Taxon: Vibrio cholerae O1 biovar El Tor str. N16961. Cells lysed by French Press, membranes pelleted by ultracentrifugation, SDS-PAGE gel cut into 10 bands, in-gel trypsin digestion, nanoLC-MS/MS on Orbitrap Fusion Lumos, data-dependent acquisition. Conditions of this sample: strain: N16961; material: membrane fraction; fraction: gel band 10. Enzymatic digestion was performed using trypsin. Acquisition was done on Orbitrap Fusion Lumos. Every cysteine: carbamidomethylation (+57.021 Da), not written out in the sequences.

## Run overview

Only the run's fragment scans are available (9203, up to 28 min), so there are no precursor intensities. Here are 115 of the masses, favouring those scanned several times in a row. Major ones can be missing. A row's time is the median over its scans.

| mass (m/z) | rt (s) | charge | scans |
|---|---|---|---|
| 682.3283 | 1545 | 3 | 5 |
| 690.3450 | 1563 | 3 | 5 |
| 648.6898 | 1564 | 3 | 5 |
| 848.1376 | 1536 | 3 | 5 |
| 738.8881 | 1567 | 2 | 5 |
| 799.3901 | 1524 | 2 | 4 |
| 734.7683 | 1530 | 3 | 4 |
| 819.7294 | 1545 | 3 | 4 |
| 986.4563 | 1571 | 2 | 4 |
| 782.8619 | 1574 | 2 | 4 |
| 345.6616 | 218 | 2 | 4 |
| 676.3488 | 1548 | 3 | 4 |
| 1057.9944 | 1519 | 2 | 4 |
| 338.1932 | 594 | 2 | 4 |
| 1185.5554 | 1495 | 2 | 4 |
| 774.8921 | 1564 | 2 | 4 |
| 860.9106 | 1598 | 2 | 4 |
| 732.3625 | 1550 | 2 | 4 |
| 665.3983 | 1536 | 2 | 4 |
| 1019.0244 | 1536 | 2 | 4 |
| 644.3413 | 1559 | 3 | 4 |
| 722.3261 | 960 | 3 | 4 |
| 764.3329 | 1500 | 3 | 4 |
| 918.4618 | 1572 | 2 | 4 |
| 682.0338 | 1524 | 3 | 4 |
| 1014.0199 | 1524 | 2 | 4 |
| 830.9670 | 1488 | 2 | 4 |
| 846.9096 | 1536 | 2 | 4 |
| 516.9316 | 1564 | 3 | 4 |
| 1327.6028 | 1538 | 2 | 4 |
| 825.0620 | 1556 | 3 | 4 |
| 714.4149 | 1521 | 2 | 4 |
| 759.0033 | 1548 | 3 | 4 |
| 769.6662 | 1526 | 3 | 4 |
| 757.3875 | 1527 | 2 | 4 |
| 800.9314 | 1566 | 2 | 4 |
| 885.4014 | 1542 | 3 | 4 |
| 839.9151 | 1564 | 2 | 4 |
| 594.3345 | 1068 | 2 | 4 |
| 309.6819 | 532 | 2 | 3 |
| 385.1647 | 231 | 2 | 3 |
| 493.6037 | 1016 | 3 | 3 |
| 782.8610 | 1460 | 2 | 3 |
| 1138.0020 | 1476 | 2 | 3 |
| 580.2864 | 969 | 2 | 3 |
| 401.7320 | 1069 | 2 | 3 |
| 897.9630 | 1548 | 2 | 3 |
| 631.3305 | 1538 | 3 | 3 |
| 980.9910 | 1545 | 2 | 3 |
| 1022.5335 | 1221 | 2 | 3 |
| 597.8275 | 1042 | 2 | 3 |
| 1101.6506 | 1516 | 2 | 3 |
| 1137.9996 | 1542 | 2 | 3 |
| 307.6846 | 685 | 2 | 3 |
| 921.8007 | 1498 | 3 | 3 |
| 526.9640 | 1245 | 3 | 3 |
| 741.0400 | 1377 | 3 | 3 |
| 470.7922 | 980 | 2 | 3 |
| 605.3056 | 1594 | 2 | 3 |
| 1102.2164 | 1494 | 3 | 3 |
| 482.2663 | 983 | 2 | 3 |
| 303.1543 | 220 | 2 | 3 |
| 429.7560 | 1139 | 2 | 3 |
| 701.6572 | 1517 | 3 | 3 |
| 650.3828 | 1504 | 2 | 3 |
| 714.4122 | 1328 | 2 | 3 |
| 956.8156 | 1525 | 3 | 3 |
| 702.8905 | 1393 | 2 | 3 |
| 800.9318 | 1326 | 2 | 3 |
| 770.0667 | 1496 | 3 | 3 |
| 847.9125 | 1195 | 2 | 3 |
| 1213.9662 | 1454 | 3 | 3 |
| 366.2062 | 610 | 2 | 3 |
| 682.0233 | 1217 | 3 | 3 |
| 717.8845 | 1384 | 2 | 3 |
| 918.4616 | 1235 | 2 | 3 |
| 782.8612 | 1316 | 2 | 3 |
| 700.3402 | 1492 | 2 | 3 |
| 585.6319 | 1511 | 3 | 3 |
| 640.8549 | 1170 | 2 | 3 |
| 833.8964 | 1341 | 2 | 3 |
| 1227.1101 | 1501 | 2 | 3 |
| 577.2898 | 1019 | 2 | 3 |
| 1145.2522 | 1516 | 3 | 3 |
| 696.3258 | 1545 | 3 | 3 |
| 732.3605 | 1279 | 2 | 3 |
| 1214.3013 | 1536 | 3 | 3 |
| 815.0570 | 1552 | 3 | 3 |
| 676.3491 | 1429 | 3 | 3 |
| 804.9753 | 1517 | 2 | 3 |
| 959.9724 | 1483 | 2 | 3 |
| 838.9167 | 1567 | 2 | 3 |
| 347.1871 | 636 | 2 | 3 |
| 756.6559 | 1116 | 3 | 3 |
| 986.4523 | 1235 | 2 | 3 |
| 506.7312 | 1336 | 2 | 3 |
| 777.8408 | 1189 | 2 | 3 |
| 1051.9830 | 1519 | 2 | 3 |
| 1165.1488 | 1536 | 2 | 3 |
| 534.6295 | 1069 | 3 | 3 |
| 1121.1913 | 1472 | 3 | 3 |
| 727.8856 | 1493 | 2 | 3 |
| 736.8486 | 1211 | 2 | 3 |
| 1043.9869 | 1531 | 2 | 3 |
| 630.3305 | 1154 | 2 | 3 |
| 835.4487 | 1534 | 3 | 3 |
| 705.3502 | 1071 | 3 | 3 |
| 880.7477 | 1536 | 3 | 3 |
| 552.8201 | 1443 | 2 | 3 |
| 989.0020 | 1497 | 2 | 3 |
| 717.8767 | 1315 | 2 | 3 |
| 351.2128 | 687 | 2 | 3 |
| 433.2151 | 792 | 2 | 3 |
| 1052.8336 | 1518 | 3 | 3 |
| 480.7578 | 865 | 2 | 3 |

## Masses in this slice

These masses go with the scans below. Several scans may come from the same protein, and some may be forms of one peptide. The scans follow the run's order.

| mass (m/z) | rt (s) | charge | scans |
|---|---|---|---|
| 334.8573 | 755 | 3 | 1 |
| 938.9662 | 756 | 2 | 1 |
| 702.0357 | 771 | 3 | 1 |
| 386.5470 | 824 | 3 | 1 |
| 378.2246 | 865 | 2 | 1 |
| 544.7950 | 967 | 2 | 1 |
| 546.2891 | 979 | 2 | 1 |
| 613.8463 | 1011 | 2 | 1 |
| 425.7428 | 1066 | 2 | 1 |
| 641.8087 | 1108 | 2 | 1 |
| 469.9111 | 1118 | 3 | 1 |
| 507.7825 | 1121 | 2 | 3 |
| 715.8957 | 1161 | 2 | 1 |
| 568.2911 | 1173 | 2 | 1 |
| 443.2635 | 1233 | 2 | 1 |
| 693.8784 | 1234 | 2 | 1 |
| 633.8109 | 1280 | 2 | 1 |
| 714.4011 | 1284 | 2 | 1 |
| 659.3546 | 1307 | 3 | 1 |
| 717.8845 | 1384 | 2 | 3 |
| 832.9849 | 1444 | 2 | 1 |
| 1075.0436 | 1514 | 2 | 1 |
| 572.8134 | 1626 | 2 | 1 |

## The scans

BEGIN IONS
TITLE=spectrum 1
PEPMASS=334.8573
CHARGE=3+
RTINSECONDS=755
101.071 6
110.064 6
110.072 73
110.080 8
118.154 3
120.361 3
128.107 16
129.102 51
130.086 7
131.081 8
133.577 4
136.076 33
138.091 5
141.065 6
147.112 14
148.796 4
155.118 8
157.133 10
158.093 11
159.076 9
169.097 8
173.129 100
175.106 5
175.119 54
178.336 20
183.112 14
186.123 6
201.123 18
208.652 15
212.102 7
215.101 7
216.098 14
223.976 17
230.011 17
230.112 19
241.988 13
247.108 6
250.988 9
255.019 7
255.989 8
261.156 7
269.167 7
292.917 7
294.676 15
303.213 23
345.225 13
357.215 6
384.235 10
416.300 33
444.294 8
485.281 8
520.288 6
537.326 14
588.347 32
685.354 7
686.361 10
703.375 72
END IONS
What each peak is: 175.12 y1 +R; 303.21 y2 +K; 416.30 y3 +I; 208.65 y3²⁺; 588.35 y5 +GD; 294.68 y5²⁺; 703.38 y6 +D; 201.12 b2 +VT; 158.09 y1-NH3; 183.11 b2-H2O; 173.13 a2; 215.10 internal-VD; 357.22 internal-DIK
Possible sequences:
1. VTVDGDIKR (0.99)
Protein: HTH cro/C1-type domain-containing protein (VC_A0271, Q9KMP9)

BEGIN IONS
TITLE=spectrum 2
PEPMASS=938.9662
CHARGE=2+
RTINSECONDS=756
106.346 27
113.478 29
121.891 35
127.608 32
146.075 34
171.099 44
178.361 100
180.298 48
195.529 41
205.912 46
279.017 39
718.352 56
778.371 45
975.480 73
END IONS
What each peak is: 718.35 y7; 975.48 y10 +GSL
Possible sequences:
1. TPSHQTHIGSLSGGNQQK (0.60)
2. none of these (0.40)
Protein: Galactose/methyl galactoside import ATP-binding protein MglA (mglA, Q9KSD1), if the peptide is right

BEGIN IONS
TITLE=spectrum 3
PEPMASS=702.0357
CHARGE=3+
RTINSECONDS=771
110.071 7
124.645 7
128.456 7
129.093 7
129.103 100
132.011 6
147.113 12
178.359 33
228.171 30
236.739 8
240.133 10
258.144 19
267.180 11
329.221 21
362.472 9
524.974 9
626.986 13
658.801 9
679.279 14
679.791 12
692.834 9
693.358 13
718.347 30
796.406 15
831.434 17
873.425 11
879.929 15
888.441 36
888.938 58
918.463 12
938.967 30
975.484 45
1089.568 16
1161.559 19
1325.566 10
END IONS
What each peak is: 147.11 y1 +K; 718.35 y7; 831.43 y8 +L; 918.46 y9 +S; 975.48 y10 +G; 796.41 y15²⁺; 888.44 y17²⁺ +PS; 938.97 y18²⁺ +T; 228.17 b2 +VK; 329.22 b3 +T; 129.10 y1-H2O; 258.14 y2-NH3; 879.93 y17-NH3²⁺; 110.07 H immonium; 888.94 y17²⁺ iso1
Possible sequences:
1. VKTPSHQTHIGSLSGGNQQK (0.90)
Protein: Galactose/methyl galactoside import ATP-binding protein MglA (mglA, Q9KSD1)

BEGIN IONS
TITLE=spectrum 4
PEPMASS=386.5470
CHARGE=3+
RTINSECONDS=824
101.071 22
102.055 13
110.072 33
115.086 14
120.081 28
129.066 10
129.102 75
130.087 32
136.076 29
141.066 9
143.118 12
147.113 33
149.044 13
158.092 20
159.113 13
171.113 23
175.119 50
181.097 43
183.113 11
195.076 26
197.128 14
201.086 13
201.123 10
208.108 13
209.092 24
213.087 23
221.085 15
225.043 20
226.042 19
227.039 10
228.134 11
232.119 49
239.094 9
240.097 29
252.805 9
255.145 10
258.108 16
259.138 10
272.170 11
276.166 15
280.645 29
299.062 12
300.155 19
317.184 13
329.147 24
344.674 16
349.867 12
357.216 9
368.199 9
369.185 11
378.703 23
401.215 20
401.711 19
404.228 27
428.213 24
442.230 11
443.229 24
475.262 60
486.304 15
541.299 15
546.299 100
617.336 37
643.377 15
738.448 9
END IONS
What each peak is: 175.12 y1 +R; 276.17 y2 +T; 404.23 y3 +Q; 475.26 y4 +A; 546.30 y5 +A; 617.34 y6 +A; 171.11 b2 +VA; 300.16 b3 +E; 428.21 b4 +Q; 541.30 b5 +L; 158.09 y1-NH3; 259.14 y2-NH3; 143.12 a2; 329.15 internal-AEQ; 442.23 internal-AEQL; 101.07 Q immonium; 102.06 E immonium
Possible sequences:
1. VAEQLAAAQTR (0.99)
Protein: Large ribosomal subunit protein bL9 (rplI, Q9KUY9)

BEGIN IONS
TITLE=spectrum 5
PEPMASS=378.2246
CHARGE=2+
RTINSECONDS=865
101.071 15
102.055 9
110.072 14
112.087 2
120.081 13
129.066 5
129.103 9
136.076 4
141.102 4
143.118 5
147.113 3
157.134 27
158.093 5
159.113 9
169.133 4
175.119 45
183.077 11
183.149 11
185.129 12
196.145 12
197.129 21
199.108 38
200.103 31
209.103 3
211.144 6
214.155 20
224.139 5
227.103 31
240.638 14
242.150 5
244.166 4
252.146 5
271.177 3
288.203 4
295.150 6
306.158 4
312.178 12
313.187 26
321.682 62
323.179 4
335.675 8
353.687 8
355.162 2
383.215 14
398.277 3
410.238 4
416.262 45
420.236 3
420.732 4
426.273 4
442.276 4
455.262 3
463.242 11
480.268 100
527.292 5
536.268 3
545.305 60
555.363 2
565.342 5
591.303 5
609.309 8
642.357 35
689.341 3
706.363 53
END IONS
What each peak is: 175.12 y1 +R; 288.20 y2 +L; 416.26 y4 +GA; 545.31 y5 +E; 642.36 y6 +P; 321.68 y6²⁺; 211.14 b2 +LP; 158.09 y1-NH3; 271.18 y2-NH3; 527.29 y5-H2O; 183.15 a2; 242.15 internal-GAL; 355.16 internal-PEGA; 102.06 E immonium; 112.09 R-NH3 immonium
Possible sequences:
1. LPEGALR (0.99)
Protein: Large ribosomal subunit protein bL9 (rplI, Q9KUY9)
Apparently also in the isolation window: LAQLPEPAHR (3+, m/z 377.88): 185.13 b2; 312.18 y2; 313.19 b3; 383.22 y3; 426.27 b4; 480.27 y4; 609.31 y5; 706.36 y6

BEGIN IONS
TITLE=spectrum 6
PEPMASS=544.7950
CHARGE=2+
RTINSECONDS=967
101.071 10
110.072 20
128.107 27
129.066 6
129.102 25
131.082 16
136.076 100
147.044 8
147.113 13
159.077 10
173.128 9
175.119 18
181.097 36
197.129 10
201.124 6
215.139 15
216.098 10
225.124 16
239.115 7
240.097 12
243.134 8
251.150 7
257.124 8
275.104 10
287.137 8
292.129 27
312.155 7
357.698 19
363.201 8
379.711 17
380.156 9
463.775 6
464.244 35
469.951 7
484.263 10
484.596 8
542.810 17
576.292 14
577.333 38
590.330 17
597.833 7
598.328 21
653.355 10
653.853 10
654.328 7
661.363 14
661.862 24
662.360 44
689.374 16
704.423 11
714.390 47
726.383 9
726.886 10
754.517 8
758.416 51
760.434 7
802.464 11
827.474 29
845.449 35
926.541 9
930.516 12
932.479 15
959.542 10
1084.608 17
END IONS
What each peak is: 175.12 y1 +R; 576.29 y4 +THY; 689.37 y5 +L; 802.46 y6 +L; 930.52 y8 +GA; 159.08 b2 +SA; 216.10 b3 +G; 287.14 b4 +A; 131.08 a2; 110.07 H immonium; 136.08 Y immonium
Possible sequences:
1. SAGALLTHYR (0.99)
Protein: tRNA-modifying protein YgfZ (VC_2472, Q9KPA1)
Apparently also in the isolation window: YQQQGTVLHITSTR (3+, m/z 544.62): 292.13 b2; 363.20 y3; 464.24 y4; 577.33 y5; 714.39 y6; 827.47 y7; 926.54 y8; 1084.61 y10

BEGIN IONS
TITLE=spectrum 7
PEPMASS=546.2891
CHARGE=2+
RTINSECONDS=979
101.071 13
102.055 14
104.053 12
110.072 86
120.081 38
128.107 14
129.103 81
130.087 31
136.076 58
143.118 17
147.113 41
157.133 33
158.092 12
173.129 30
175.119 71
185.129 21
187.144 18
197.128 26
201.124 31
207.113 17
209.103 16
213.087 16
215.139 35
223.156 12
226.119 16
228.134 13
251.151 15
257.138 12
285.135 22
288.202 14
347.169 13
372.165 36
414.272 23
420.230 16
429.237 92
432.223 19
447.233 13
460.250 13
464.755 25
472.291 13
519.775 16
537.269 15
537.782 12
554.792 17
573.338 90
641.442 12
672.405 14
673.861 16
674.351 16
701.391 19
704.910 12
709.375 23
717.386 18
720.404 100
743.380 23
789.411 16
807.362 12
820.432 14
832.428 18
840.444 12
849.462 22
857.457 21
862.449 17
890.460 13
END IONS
What each peak is: 175.12 y1 +R; 288.20 y2 +I; 472.29 y4 +SP; 573.34 y5 +T; 720.40 y6 +F; 857.46 y7 +H; 429.24 y7²⁺; 464.76 y8²⁺ +A; 372.17 b3 +YAH; 158.09 y1-NH3; 228.13 y4-NH3²⁺; 840.44 y7-NH3; 420.23 y7-H2O²⁺; 207.11 a2; 537.27 p-H2O²⁺; 537.78 p-NH3²⁺; 209.10 internal-AH; 257.14 internal-HF-CO; 285.14 internal-HF; 110.07 H immonium; 120.08 F immonium; 136.08 Y immonium
Possible sequences:
1. YAHFTSPIR (0.90)
Protein: Ribonuclease R (rnr, Q9KNY1)

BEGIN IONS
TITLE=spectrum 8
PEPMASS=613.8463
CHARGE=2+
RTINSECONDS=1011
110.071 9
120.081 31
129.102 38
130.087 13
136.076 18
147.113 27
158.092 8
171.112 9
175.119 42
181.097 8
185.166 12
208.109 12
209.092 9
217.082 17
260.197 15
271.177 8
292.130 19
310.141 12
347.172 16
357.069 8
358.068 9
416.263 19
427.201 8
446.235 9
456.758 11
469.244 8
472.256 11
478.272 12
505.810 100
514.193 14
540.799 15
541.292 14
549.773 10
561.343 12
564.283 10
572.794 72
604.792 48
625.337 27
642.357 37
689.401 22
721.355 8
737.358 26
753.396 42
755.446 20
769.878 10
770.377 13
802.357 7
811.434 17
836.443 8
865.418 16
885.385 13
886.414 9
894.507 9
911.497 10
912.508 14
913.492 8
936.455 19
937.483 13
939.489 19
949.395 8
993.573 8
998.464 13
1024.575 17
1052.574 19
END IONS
Relative to scan 5, the neutral mass is about 471.24 Da heavier. Shared peaks include scan 5's y1, y4 and y6.
What each peak is: 175.12 y1 +R; 416.26 y4 +GAL; 642.36 y6 +PE; 755.45 y7 +L; 505.81 y9²⁺ +VR; 217.08 b2 +SE; 472.26 b4 +VR; 811.43 b7 +LPE; 939.49 b9 +GA; 1052.57 b10 +L; 158.09 y1-NH3; 271.18 y2-NH3; 625.34 y6-NH3; 911.50 a9; 1024.58 a10
Possible sequences:
1. SEVRLPEGALR (0.99)
Protein: Large ribosomal subunit protein bL9 (rplI, Q9KUY9)

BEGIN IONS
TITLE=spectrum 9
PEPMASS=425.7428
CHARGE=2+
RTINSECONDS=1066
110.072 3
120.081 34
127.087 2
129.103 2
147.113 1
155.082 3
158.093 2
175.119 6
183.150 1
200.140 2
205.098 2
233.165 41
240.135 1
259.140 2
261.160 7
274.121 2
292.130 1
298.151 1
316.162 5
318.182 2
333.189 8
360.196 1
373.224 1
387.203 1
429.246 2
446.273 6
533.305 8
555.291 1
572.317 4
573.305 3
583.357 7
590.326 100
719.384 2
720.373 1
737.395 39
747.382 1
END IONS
What each peak is: 175.12 y1 +R; 333.19 y3 +GT; 446.27 y4 +I; 533.31 y5 +S; 590.33 y6 +G; 737.40 y7 +F; 261.16 b2 +LF; 318.18 b3 +G; 158.09 y1-NH3; 259.14 y2-NH3; 316.16 y3-NH3; 429.25 y4-NH3; 572.32 y6-H2O; 573.31 y6-NH3; 719.38 y7-H2O; 720.37 y7-NH3; 360.20 y7-H2O²⁺; 387.20 b4-H2O; 233.17 a2; 205.10 internal-FG; 274.12 internal-FGS-H2O; 292.13 internal-FGS; 120.08 F immonium
Possible sequences:
1. LFGSIGTR (0.99)
Protein: Large ribosomal subunit protein bL9 (rplI, Q9KUY9)

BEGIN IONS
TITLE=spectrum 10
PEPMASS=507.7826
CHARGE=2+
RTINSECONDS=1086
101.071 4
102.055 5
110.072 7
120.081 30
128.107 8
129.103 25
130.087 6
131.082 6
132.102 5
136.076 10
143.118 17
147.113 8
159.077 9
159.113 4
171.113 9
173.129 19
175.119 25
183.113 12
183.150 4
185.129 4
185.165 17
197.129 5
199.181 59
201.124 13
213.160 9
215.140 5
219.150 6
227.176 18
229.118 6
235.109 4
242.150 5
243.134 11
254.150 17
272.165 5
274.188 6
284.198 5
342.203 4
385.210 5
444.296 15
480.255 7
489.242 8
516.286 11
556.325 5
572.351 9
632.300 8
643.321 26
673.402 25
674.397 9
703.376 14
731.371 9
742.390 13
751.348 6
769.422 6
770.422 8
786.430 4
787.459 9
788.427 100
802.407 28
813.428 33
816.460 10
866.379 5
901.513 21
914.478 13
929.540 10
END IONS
What each peak is: 175.12 y1 +R; 632.30 y5; 731.37 y6 +V; 802.41 y7 +A; 213.16 b2 +VL; 284.20 b3 +A; 185.17 a2
Possible sequences:
1. VLAVNLDDR (0.65)
2. none of these (0.35)
Protein: Ribonuclease R (rnr, Q9KNY1), if the peptide is right

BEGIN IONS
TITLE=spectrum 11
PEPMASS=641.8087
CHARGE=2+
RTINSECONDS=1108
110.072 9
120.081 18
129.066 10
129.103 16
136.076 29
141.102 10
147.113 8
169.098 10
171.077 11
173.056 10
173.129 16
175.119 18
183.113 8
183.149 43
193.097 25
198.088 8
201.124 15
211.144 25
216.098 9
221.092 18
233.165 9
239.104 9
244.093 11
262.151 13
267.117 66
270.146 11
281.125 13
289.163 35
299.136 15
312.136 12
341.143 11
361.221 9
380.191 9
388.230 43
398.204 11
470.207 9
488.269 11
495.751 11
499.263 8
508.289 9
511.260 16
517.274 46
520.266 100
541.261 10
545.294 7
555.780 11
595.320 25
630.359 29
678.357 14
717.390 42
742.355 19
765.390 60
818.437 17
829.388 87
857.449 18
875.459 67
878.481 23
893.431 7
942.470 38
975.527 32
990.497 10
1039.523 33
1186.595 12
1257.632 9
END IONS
What each peak is: 175.12 y1 +R; 262.15 y2 +S; 361.22 y3 +V; 508.29 y4 +F; 595.32 y5 +S; 742.36 y6 +M[+15.9949]; 829.39 y7 +S; 942.47 y8 +L; 1039.52 y9 +P; 520.27 y9²⁺; 555.78 y10²⁺ +A; 173.06 b2 +GD; 244.09 b3 +A; 341.14 b4 +P; 541.26 b6 +LS; 678.36 y6-CH4SO; 765.39 y7-CH4SO; 975.53 y9-CH4SO; 488.27 y9-CH4SO²⁺; 511.26 y9-H2O²⁺; 216.10 a3; 120.08 F immonium
Possible sequences:
1. GDAPLSM[+15.9949]SFVSR (0.99)
Protein: HTH cro/C1-type domain-containing protein (VC_A0271, Q9KMP9)

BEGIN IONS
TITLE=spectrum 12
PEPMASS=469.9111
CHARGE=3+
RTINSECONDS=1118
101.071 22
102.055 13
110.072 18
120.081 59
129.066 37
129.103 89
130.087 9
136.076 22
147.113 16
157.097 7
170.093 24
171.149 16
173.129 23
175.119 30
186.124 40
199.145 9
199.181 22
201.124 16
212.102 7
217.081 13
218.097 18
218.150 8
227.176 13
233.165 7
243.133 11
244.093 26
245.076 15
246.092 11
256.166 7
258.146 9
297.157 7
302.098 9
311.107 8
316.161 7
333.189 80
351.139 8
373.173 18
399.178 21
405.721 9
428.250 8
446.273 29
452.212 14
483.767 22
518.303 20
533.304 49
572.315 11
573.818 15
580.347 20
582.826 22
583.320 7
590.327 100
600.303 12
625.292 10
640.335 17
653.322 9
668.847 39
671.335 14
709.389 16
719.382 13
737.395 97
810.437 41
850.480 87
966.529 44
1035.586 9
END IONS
Against scan 9, this peptide measures about 557.24 Da heavier. The peaks in common include that scan's y1, y3, y4, y5, y6 and y7.
What each peak is: 175.12 y1 +R; 333.19 y3 +GT; 446.27 y4 +I; 533.30 y5 +S; 590.33 y6 +G; 737.40 y7 +F; 850.48 y8 +L; 518.30 y10²⁺ +GK; 582.83 y11²⁺ +E; 640.34 y12²⁺ +D; 668.85 y13²⁺ +G; 129.07 b2 +AG; 244.09 b3 +D; 671.34 b7; 316.16 y3-NH3; 572.32 y6-H2O; 719.38 y7-H2O; 573.82 y11-H2O²⁺; 653.32 b7-H2O; 101.07 a2; 173.13 internal-SI-CO; 186.12 internal-GK; 201.12 internal-SI; 217.08 internal-DE-CO; 245.08 internal-DE; 258.15 internal-GSI; 302.10 internal-GDE; 428.25 internal-EGKL; 102.06 E immonium; 120.08 F immonium
Possible sequences:
1. AGDEGKLFGSIGTR (0.99)
Protein: Large ribosomal subunit protein bL9 (rplI, Q9KUY9)

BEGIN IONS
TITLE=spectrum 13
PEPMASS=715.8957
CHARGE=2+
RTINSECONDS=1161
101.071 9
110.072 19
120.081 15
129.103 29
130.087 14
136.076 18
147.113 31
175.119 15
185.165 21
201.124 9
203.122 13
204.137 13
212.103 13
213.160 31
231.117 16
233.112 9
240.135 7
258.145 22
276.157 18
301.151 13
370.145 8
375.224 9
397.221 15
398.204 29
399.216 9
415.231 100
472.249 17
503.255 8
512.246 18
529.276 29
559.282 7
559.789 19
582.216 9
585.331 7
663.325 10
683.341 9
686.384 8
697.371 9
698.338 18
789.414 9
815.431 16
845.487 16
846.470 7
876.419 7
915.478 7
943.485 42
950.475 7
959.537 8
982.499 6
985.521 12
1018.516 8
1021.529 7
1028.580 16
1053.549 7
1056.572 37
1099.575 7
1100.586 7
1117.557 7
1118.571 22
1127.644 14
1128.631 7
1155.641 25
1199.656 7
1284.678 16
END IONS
What each peak is: 147.11 y1 +K; 276.16 y2 +E; 375.22 y3 +V; 846.47 y7; 959.54 y8 +I; 472.25 b4; 585.33 b5 +I; 686.38 b6 +T; 815.43 b7 +E; 943.49 b8 +Q; 1056.57 b9 +L; 1155.64 b10 +V; 1284.68 b11 +E; 129.10 y1-H2O; 130.09 y1-NH3; 258.15 y2-H2O; 529.28 y9-NH3²⁺; 399.22 b7-H2O²⁺; 1028.58 a9; 1127.64 a10; 101.07 Q immonium
Possible sequences:
1. SRLDITEQLVEK (0.99)
Protein: TIGR01777 family protein (EYB64_00005, A0A7Z7YGY2)

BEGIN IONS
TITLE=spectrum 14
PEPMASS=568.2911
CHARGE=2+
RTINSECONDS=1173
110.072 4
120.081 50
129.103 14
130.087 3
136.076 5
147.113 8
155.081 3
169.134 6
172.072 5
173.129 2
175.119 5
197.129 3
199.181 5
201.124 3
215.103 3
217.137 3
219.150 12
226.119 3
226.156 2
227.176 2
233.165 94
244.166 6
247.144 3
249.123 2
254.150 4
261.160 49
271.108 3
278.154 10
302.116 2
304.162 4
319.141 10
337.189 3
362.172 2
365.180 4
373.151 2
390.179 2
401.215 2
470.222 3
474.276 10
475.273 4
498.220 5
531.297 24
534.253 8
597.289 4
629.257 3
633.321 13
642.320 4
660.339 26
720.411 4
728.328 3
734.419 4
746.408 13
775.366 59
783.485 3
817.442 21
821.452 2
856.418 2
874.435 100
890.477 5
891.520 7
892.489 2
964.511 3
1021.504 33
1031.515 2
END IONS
What each peak is: 175.12 y1 +R; 304.16 y2 +E; 534.25 y4 +TE; 633.32 y5 +V; 746.41 y6 +L; 817.44 y7 +A; 964.51 y8 +F; 172.07 b2 +NG; 319.14 b3 +F; 390.18 b4 +A; 302.12 b3-NH3; 373.15 b4-NH3; 120.08 F immonium
Possible sequences:
1. NGFALVTEER (0.99)
Protein: Galactose/methyl galactoside import ATP-binding protein MglA (mglA, Q9KSD1)
Apparently also in the isolation window: IFVDEGPVMK (2+, m/z 567.80): 147.11 y1; 261.16 b2; 278.15 y2; 474.28 y4; 531.30 y5; 660.34 y6; 775.37 y7; 874.44 y8; 1021.50 y9

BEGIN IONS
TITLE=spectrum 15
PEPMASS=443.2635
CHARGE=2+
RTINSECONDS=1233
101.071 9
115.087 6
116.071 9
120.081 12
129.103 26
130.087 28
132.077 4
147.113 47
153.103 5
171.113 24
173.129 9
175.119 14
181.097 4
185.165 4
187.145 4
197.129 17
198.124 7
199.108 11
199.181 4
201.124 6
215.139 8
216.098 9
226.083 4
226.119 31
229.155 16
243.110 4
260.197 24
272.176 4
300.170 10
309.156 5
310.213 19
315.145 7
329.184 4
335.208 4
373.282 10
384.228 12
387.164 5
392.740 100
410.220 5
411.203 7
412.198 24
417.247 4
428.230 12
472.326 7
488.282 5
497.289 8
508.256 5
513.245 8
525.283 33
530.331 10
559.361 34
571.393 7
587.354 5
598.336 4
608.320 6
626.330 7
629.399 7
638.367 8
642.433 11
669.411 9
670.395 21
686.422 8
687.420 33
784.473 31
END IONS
What each peak is: 147.11 y1 +K; 260.20 y2 +I; 373.28 y3 +L; 559.36 y4 +W; 687.42 y5 +Q; 784.47 y6 +P; 392.74 y6²⁺; 199.11 b2 +TP; 513.25 b4 +QW; 626.33 b5 +L; 129.10 y1-H2O; 130.09 y1-NH3; 670.40 y5-NH3; 384.23 y6-NH3²⁺; 181.10 b2-H2O; 309.16 b3-H2O; 608.32 b5-H2O; 171.11 a2; 598.34 a5; 198.12 internal-PQ-CO; 226.12 internal-PQ; 272.18 internal-WL-CO; 300.17 internal-WL; 315.15 internal-QW; 412.20 internal-PQW; 428.23 internal-QWL; 525.28 internal-PQWL; 638.37 internal-PQWLI; 101.07 Q immonium
Possible sequences:
1. TPQWLIK (0.99)
Protein: TIGR01777 family protein (EYB64_00005, A0A7Z7YGY2)

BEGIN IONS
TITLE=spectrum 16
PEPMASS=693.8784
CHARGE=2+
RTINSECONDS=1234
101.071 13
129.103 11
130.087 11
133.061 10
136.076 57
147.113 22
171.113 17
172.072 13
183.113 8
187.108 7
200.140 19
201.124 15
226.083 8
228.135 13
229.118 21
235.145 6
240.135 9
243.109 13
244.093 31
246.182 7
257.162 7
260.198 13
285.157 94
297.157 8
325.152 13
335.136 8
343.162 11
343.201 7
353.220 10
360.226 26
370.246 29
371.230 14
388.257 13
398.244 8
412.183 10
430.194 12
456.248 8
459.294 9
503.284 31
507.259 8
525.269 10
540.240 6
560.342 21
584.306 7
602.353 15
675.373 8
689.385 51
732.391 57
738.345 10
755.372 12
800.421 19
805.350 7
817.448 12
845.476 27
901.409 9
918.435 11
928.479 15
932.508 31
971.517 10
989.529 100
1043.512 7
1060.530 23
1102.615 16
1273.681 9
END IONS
What each peak is: 147.11 y1 +K; 246.18 y2 +V; 360.23 y3 +N; 459.29 y4 +V; 560.34 y5 +T; 675.37 y6 +D; 732.39 y7 +G; 845.48 y8 +L; 932.51 y9 +S; 989.53 y10 +G; 1102.62 y11 +L; 1273.68 y13 +GN; 171.11 b2 +IG; 285.16 b3 +N; 398.24 b4 +L; 928.48 b10; 129.10 y1-H2O; 130.09 y1-NH3; 343.20 y3-NH3; 971.52 y10-H2O; 525.27 b6-NH3; 257.16 a3; 370.25 a4; 172.07 internal-GN; 183.11 internal-SL-H2O; 200.14 internal-NL-CO; 201.12 internal-SL; 228.14 internal-NL; 371.23 internal-LGSL; 430.19 internal-DTVN
Possible sequences:
1. IGNLGSLGDTVNVK (0.90)
Protein: Large ribosomal subunit protein bL9 (rplI, Q9KUY9)
Apparently also in the isolation window: IDINQGNYVDQQSVDQLK (3+, m/z 693.01): 229.12 b2; 260.20 y2; 388.26 y3; 456.25 b4; 503.28 y4; 584.31 b5; 602.35 y5; 689.39 y6; 755.37 b7; 817.45 y7; 918.44 b8; 1060.53 y9

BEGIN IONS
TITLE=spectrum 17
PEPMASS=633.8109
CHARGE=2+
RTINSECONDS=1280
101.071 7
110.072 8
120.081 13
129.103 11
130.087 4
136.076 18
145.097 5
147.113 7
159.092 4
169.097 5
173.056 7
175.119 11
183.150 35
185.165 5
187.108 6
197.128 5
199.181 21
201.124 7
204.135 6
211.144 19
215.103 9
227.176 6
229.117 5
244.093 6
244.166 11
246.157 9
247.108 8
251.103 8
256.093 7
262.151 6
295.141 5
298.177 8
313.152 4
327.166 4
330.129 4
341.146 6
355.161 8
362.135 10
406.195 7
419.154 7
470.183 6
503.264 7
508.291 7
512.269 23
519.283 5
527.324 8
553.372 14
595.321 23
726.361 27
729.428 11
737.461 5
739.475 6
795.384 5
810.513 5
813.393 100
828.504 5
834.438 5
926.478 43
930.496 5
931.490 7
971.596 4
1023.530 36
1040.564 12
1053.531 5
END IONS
Against scan 11, this peptide measures about 16.00 Da lighter. The peaks in common include scan 11's b2, b3, b4, y1, y2, y4 and y5. Shifted by that mass, divided by the ion's charge: scan 11's y6 to 726.36, y7 to 813.39, y8 to 926.48, y9 to 1023.53, y9²⁺ to 512.27.
What each peak is: 175.12 y1 +R; 262.15 y2 +S; 508.29 y4 +FV; 595.32 y5 +S; 726.36 y6 +M; 813.39 y7 +S; 926.48 y8 +L; 1023.53 y9 +P; 512.27 y9²⁺; 173.06 b2 +GD; 244.09 b3 +A; 341.15 b4 +P; 795.38 y7-H2O; 503.26 y9-H2O²⁺; 313.15 a4; 169.10 internal-AP; 183.15 internal-PL-CO; 187.11 internal-VS; 201.12 internal-LS; 211.14 internal-PL; 298.18 internal-PLS; 120.08 F immonium
Possible sequences:
1. GDAPLSMSFVSR (0.99)
Protein: HTH cro/C1-type domain-containing protein (VC_A0271, Q9KMP9)

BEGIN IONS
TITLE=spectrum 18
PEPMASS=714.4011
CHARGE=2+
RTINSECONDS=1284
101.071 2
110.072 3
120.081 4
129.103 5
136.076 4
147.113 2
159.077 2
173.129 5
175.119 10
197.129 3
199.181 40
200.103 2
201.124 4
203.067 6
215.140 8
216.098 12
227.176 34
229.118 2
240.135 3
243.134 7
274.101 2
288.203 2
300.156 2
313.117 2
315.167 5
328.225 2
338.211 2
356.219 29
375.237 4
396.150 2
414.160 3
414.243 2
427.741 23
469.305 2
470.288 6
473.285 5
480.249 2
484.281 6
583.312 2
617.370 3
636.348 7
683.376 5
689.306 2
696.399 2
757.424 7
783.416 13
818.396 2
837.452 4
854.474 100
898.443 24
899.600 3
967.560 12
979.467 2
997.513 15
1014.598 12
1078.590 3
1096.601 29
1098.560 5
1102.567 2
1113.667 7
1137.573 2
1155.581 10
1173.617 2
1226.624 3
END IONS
What each peak is: no assignments
Possible sequences: not identified
Seems to contain ions of: SDAGTVDFYGQLR (2+, m/z 714.85): 175.12 y1; 203.07 b2; 288.20 y2; 473.29 y4; 636.35 y5; 783.42 y6; 898.44 y7; 997.51 y8; 1098.56 y9; 1155.58 y10; 1226.62 y11

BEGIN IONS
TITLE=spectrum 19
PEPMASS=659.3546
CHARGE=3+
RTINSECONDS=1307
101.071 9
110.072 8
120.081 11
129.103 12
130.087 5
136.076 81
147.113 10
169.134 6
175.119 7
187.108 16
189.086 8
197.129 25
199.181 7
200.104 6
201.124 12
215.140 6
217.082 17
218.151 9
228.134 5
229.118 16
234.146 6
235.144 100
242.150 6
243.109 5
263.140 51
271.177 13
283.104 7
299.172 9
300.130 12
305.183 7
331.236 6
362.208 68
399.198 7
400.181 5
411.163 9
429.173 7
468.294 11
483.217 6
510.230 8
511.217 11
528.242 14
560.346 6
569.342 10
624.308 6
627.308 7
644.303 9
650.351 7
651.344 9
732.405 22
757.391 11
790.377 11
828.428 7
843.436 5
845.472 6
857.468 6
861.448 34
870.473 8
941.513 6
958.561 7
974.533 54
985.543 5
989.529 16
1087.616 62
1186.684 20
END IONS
What each peak is: 147.11 y1 +K; 218.15 y2 +A; 331.24 y3 +L; 468.29 y4 +H; 569.34 y5 +T; 732.41 y6 +Y; 861.45 y7 +E; 974.53 y8 +I; 1087.62 y9 +I; 1186.68 y10 +V; 857.47 y15²⁺; 263.14 b2 +VY; 362.21 b3 +V; 790.38 b7; 129.10 y1-H2O; 130.09 y1-NH3; 201.12 y2-NH3; 843.44 y7-H2O; 644.30 b6-H2O; 235.14 a2; 228.13 internal-QV; 229.12 internal-VE; 243.11 internal-NQ; 300.13 internal-GNQ; 399.20 internal-GNQV; 400.18 internal-VEGN; 429.17 internal-EGNQ; 101.07 Q immonium; 110.07 H immonium; 136.08 Y immonium
Possible sequences:
1. VYVEGNQVIIEYTHLAK (0.99)
Protein: HTH cro/C1-type domain-containing protein (VC_A0271, Q9KMP9)

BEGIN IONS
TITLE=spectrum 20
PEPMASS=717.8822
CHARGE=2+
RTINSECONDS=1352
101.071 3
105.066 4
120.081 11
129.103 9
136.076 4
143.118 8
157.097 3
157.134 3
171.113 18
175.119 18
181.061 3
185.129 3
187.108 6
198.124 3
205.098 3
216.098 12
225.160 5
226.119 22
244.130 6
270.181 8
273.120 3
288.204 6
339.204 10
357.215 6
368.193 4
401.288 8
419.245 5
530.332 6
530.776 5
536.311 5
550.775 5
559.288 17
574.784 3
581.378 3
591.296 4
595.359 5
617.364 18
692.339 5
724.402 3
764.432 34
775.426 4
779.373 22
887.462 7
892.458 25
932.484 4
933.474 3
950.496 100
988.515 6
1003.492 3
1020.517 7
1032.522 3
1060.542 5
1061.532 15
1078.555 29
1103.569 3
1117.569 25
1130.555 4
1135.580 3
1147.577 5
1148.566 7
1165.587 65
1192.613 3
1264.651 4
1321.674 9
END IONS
What each peak is: 175.12 y1 +R; 288.20 y2 +L; 401.29 y3 +L; 530.33 y4 +E; 617.36 y5 +S; 764.43 y6 +F; 950.50 y8 +GE; 1078.56 y9 +Q; 1165.59 y10 +S; 1264.65 y11 +V; 1321.67 y12 +G; 171.11 b2 +LG; 270.18 b3 +V; 357.22 b4 +S; 932.48 y8-H2O; 933.47 y8-NH3; 1060.54 y9-H2O; 1061.53 y9-NH3; 530.78 y9-H2O²⁺; 1148.57 y10-NH3; 574.78 y10-NH3²⁺; 339.20 b4-H2O; 143.12 a2; 129.10 internal-GV-CO; 157.10 internal-GV; 187.11 internal-VS; 216.10 internal-SQ; 226.12 internal-GVS-H2O; 244.13 internal-GVS; 273.12 internal-SQG; 101.07 Q immonium; 120.08 F immonium
Possible sequences:
1. LGVSQGEFSELLR (0.99)
Protein: HTH cro/C1-type domain-containing protein (VC_A0271, Q9KMP9)

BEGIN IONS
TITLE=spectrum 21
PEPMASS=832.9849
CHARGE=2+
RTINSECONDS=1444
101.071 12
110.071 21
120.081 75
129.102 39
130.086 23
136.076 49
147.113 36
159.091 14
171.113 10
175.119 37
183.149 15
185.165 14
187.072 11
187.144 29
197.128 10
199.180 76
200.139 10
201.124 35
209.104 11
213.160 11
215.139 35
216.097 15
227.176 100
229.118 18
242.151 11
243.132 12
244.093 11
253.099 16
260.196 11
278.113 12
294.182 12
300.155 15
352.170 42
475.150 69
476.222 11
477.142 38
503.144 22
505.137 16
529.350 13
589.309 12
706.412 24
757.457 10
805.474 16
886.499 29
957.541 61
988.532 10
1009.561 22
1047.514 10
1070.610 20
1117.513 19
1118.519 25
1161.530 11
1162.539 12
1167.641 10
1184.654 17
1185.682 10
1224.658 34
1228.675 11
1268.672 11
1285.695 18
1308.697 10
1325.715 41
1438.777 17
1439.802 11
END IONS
What each peak is: 147.11 y1 +K; 260.20 y2 +I; 706.41 y6; 805.47 y7 +V; 1009.56 y9 +GF; 1167.64 y11 +GT; 1224.66 y12 +G; 1325.72 y13 +T; 1438.78 y14 +I; 227.18 b2 +IL; 129.10 y1-H2O; 130.09 y1-NH3; 1308.70 y13-NH3; 199.18 a2; 216.10 internal-TGG; 120.08 F immonium
Possible sequences:
1. ILITGGTGFVGFELIK (0.99)
Protein: TIGR01777 family protein (EYB64_00005, A0A7Z7YGY2)

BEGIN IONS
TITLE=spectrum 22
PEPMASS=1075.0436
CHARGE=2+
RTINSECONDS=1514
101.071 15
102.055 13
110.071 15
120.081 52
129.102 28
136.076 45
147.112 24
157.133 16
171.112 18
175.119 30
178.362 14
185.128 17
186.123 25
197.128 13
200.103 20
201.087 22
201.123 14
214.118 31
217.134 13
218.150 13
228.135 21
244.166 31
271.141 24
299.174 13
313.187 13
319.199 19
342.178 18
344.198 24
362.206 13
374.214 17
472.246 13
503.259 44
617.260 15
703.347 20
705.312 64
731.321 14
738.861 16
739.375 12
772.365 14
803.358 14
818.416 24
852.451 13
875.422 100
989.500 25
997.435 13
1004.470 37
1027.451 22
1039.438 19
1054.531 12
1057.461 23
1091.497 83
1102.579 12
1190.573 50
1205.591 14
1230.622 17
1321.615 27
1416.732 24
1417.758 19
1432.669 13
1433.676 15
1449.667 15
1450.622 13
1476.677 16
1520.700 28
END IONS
What each peak is: 147.11 y1 +K; 218.15 y2 +A; 319.20 y3 +T; 852.45 y8; 989.50 y9 +H; 1102.58 y10 +L; 1416.73 y13 +SVQ; 214.12 b2 +NV; 271.14 b3 +G; 342.18 b4 +A; 129.10 y1-H2O; 201.12 y2-NH3; 617.26 b6-NH3; 803.36 b8-NH3; 186.12 a2; 228.14 internal-VGA; 101.07 Q immonium; 102.06 E immonium; 110.07 H immonium; 120.08 F immonium; 136.08 Y immonium
Possible sequences:
1. NVGAYEVSVQLHSEVFATAK (0.90)
Protein: Large ribosomal subunit protein bL9 (rplI, Q9KUY9)

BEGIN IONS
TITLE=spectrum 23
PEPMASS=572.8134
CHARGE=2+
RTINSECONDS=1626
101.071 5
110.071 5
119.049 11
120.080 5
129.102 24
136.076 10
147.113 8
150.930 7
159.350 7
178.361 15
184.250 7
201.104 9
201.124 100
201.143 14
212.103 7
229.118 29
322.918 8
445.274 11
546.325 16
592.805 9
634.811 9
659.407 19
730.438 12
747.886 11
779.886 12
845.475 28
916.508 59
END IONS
What each peak is: 147.11 y1 +K; 445.27 y5; 546.33 y6 +T; 659.41 y7 +I; 730.44 y8 +A; 845.48 y9 +D; 916.51 y10 +A; 229.12 b2 +DI; 129.10 y1-H2O; 201.12 a2
Possible sequences:
1. DIADAITAAGVK (0.99)
Protein: Large ribosomal subunit protein bL9 (rplI, Q9KUY9)

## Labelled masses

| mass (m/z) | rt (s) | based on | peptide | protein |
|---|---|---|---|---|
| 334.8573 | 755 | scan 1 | VTVDGDIKR | HTH cro/C1-type domain-containing protein (Q9KMP9) |
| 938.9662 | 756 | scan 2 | TPSHQTHIGSLSGGNQQK (uncertain) | mglA, if the peptide is right |
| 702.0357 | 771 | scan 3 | VKTPSHQTHIGSLSGGNQQK | mglA |
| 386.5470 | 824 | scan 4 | VAEQLAAAQTR | rplI |
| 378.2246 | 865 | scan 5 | LPEGALR | rplI |
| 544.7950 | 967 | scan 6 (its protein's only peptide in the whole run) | SAGALLTHYR | VC_2472 (rests on one peptide) |
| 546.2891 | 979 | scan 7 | YAHFTSPIR | rnr |
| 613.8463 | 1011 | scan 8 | SEVRLPEGALR | rplI |
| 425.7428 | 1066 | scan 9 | LFGSIGTR | rplI |
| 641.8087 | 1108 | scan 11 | GDAPLSM[+15.9949]SFVSR | HTH cro/C1-type domain-containing protein (Q9KMP9) |
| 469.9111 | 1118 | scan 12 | AGDEGKLFGSIGTR | rplI |
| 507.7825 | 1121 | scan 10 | VLAVNLDDR (uncertain) | rnr, if the peptide is right |
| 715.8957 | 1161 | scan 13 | SRLDITEQLVEK | TIGR01777 family protein (A0A7Z7YGY2) |
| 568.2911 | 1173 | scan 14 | NGFALVTEER | mglA |
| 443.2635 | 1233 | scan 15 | TPQWLIK | TIGR01777 family protein (A0A7Z7YGY2) |
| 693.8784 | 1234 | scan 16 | IGNLGSLGDTVNVK | rplI |
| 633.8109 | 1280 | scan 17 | GDAPLSMSFVSR | HTH cro/C1-type domain-containing protein (Q9KMP9) |
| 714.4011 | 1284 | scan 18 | unlabelled | - |
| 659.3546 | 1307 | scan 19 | VYVEGNQVIIEYTHLAK | HTH cro/C1-type domain-containing protein (Q9KMP9) |
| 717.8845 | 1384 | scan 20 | LGVSQGEFSELLR | HTH cro/C1-type domain-containing protein (Q9KMP9) |
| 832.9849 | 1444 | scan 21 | ILITGGTGFVGFELIK | TIGR01777 family protein (A0A7Z7YGY2) |
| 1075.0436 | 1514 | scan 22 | NVGAYEVSVQLHSEVFATAK | rplI |
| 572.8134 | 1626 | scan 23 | DIADAITAAGVK | rplI |

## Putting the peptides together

- Scans 1, 11, 17, 19 and 20: 4 peptides of HTH cro/C1-type domain-containing protein (VC_A0271, Q9KMP9). These scans cover residues 33-57 and 90-115 of its 115 residues.
- Scans 3 and 14: 2 peptides of Galactose/methyl galactoside import ATP-binding protein MglA (mglA, Q9KSD1). These scans cover residues 334-343 and 391-410 of its 502 residues. Scan 2 may belong here too.
- Scans 4, 5, 8, 9, 12, 16, 22 and 23: 8 peptides of Large ribosomal subunit protein bL9 (rplI, Q9KUY9). These scans cover residues 9-22, 58-68, 84-109 and 113-143 of its 149 residues.
- Scans 13, 15 and 21: 3 peptides of TIGR01777 family protein (EYB64_00005, A0A7Z7YGY2). These scans cover residues 3-18, 89-100 and 253-259 of its 304 residues.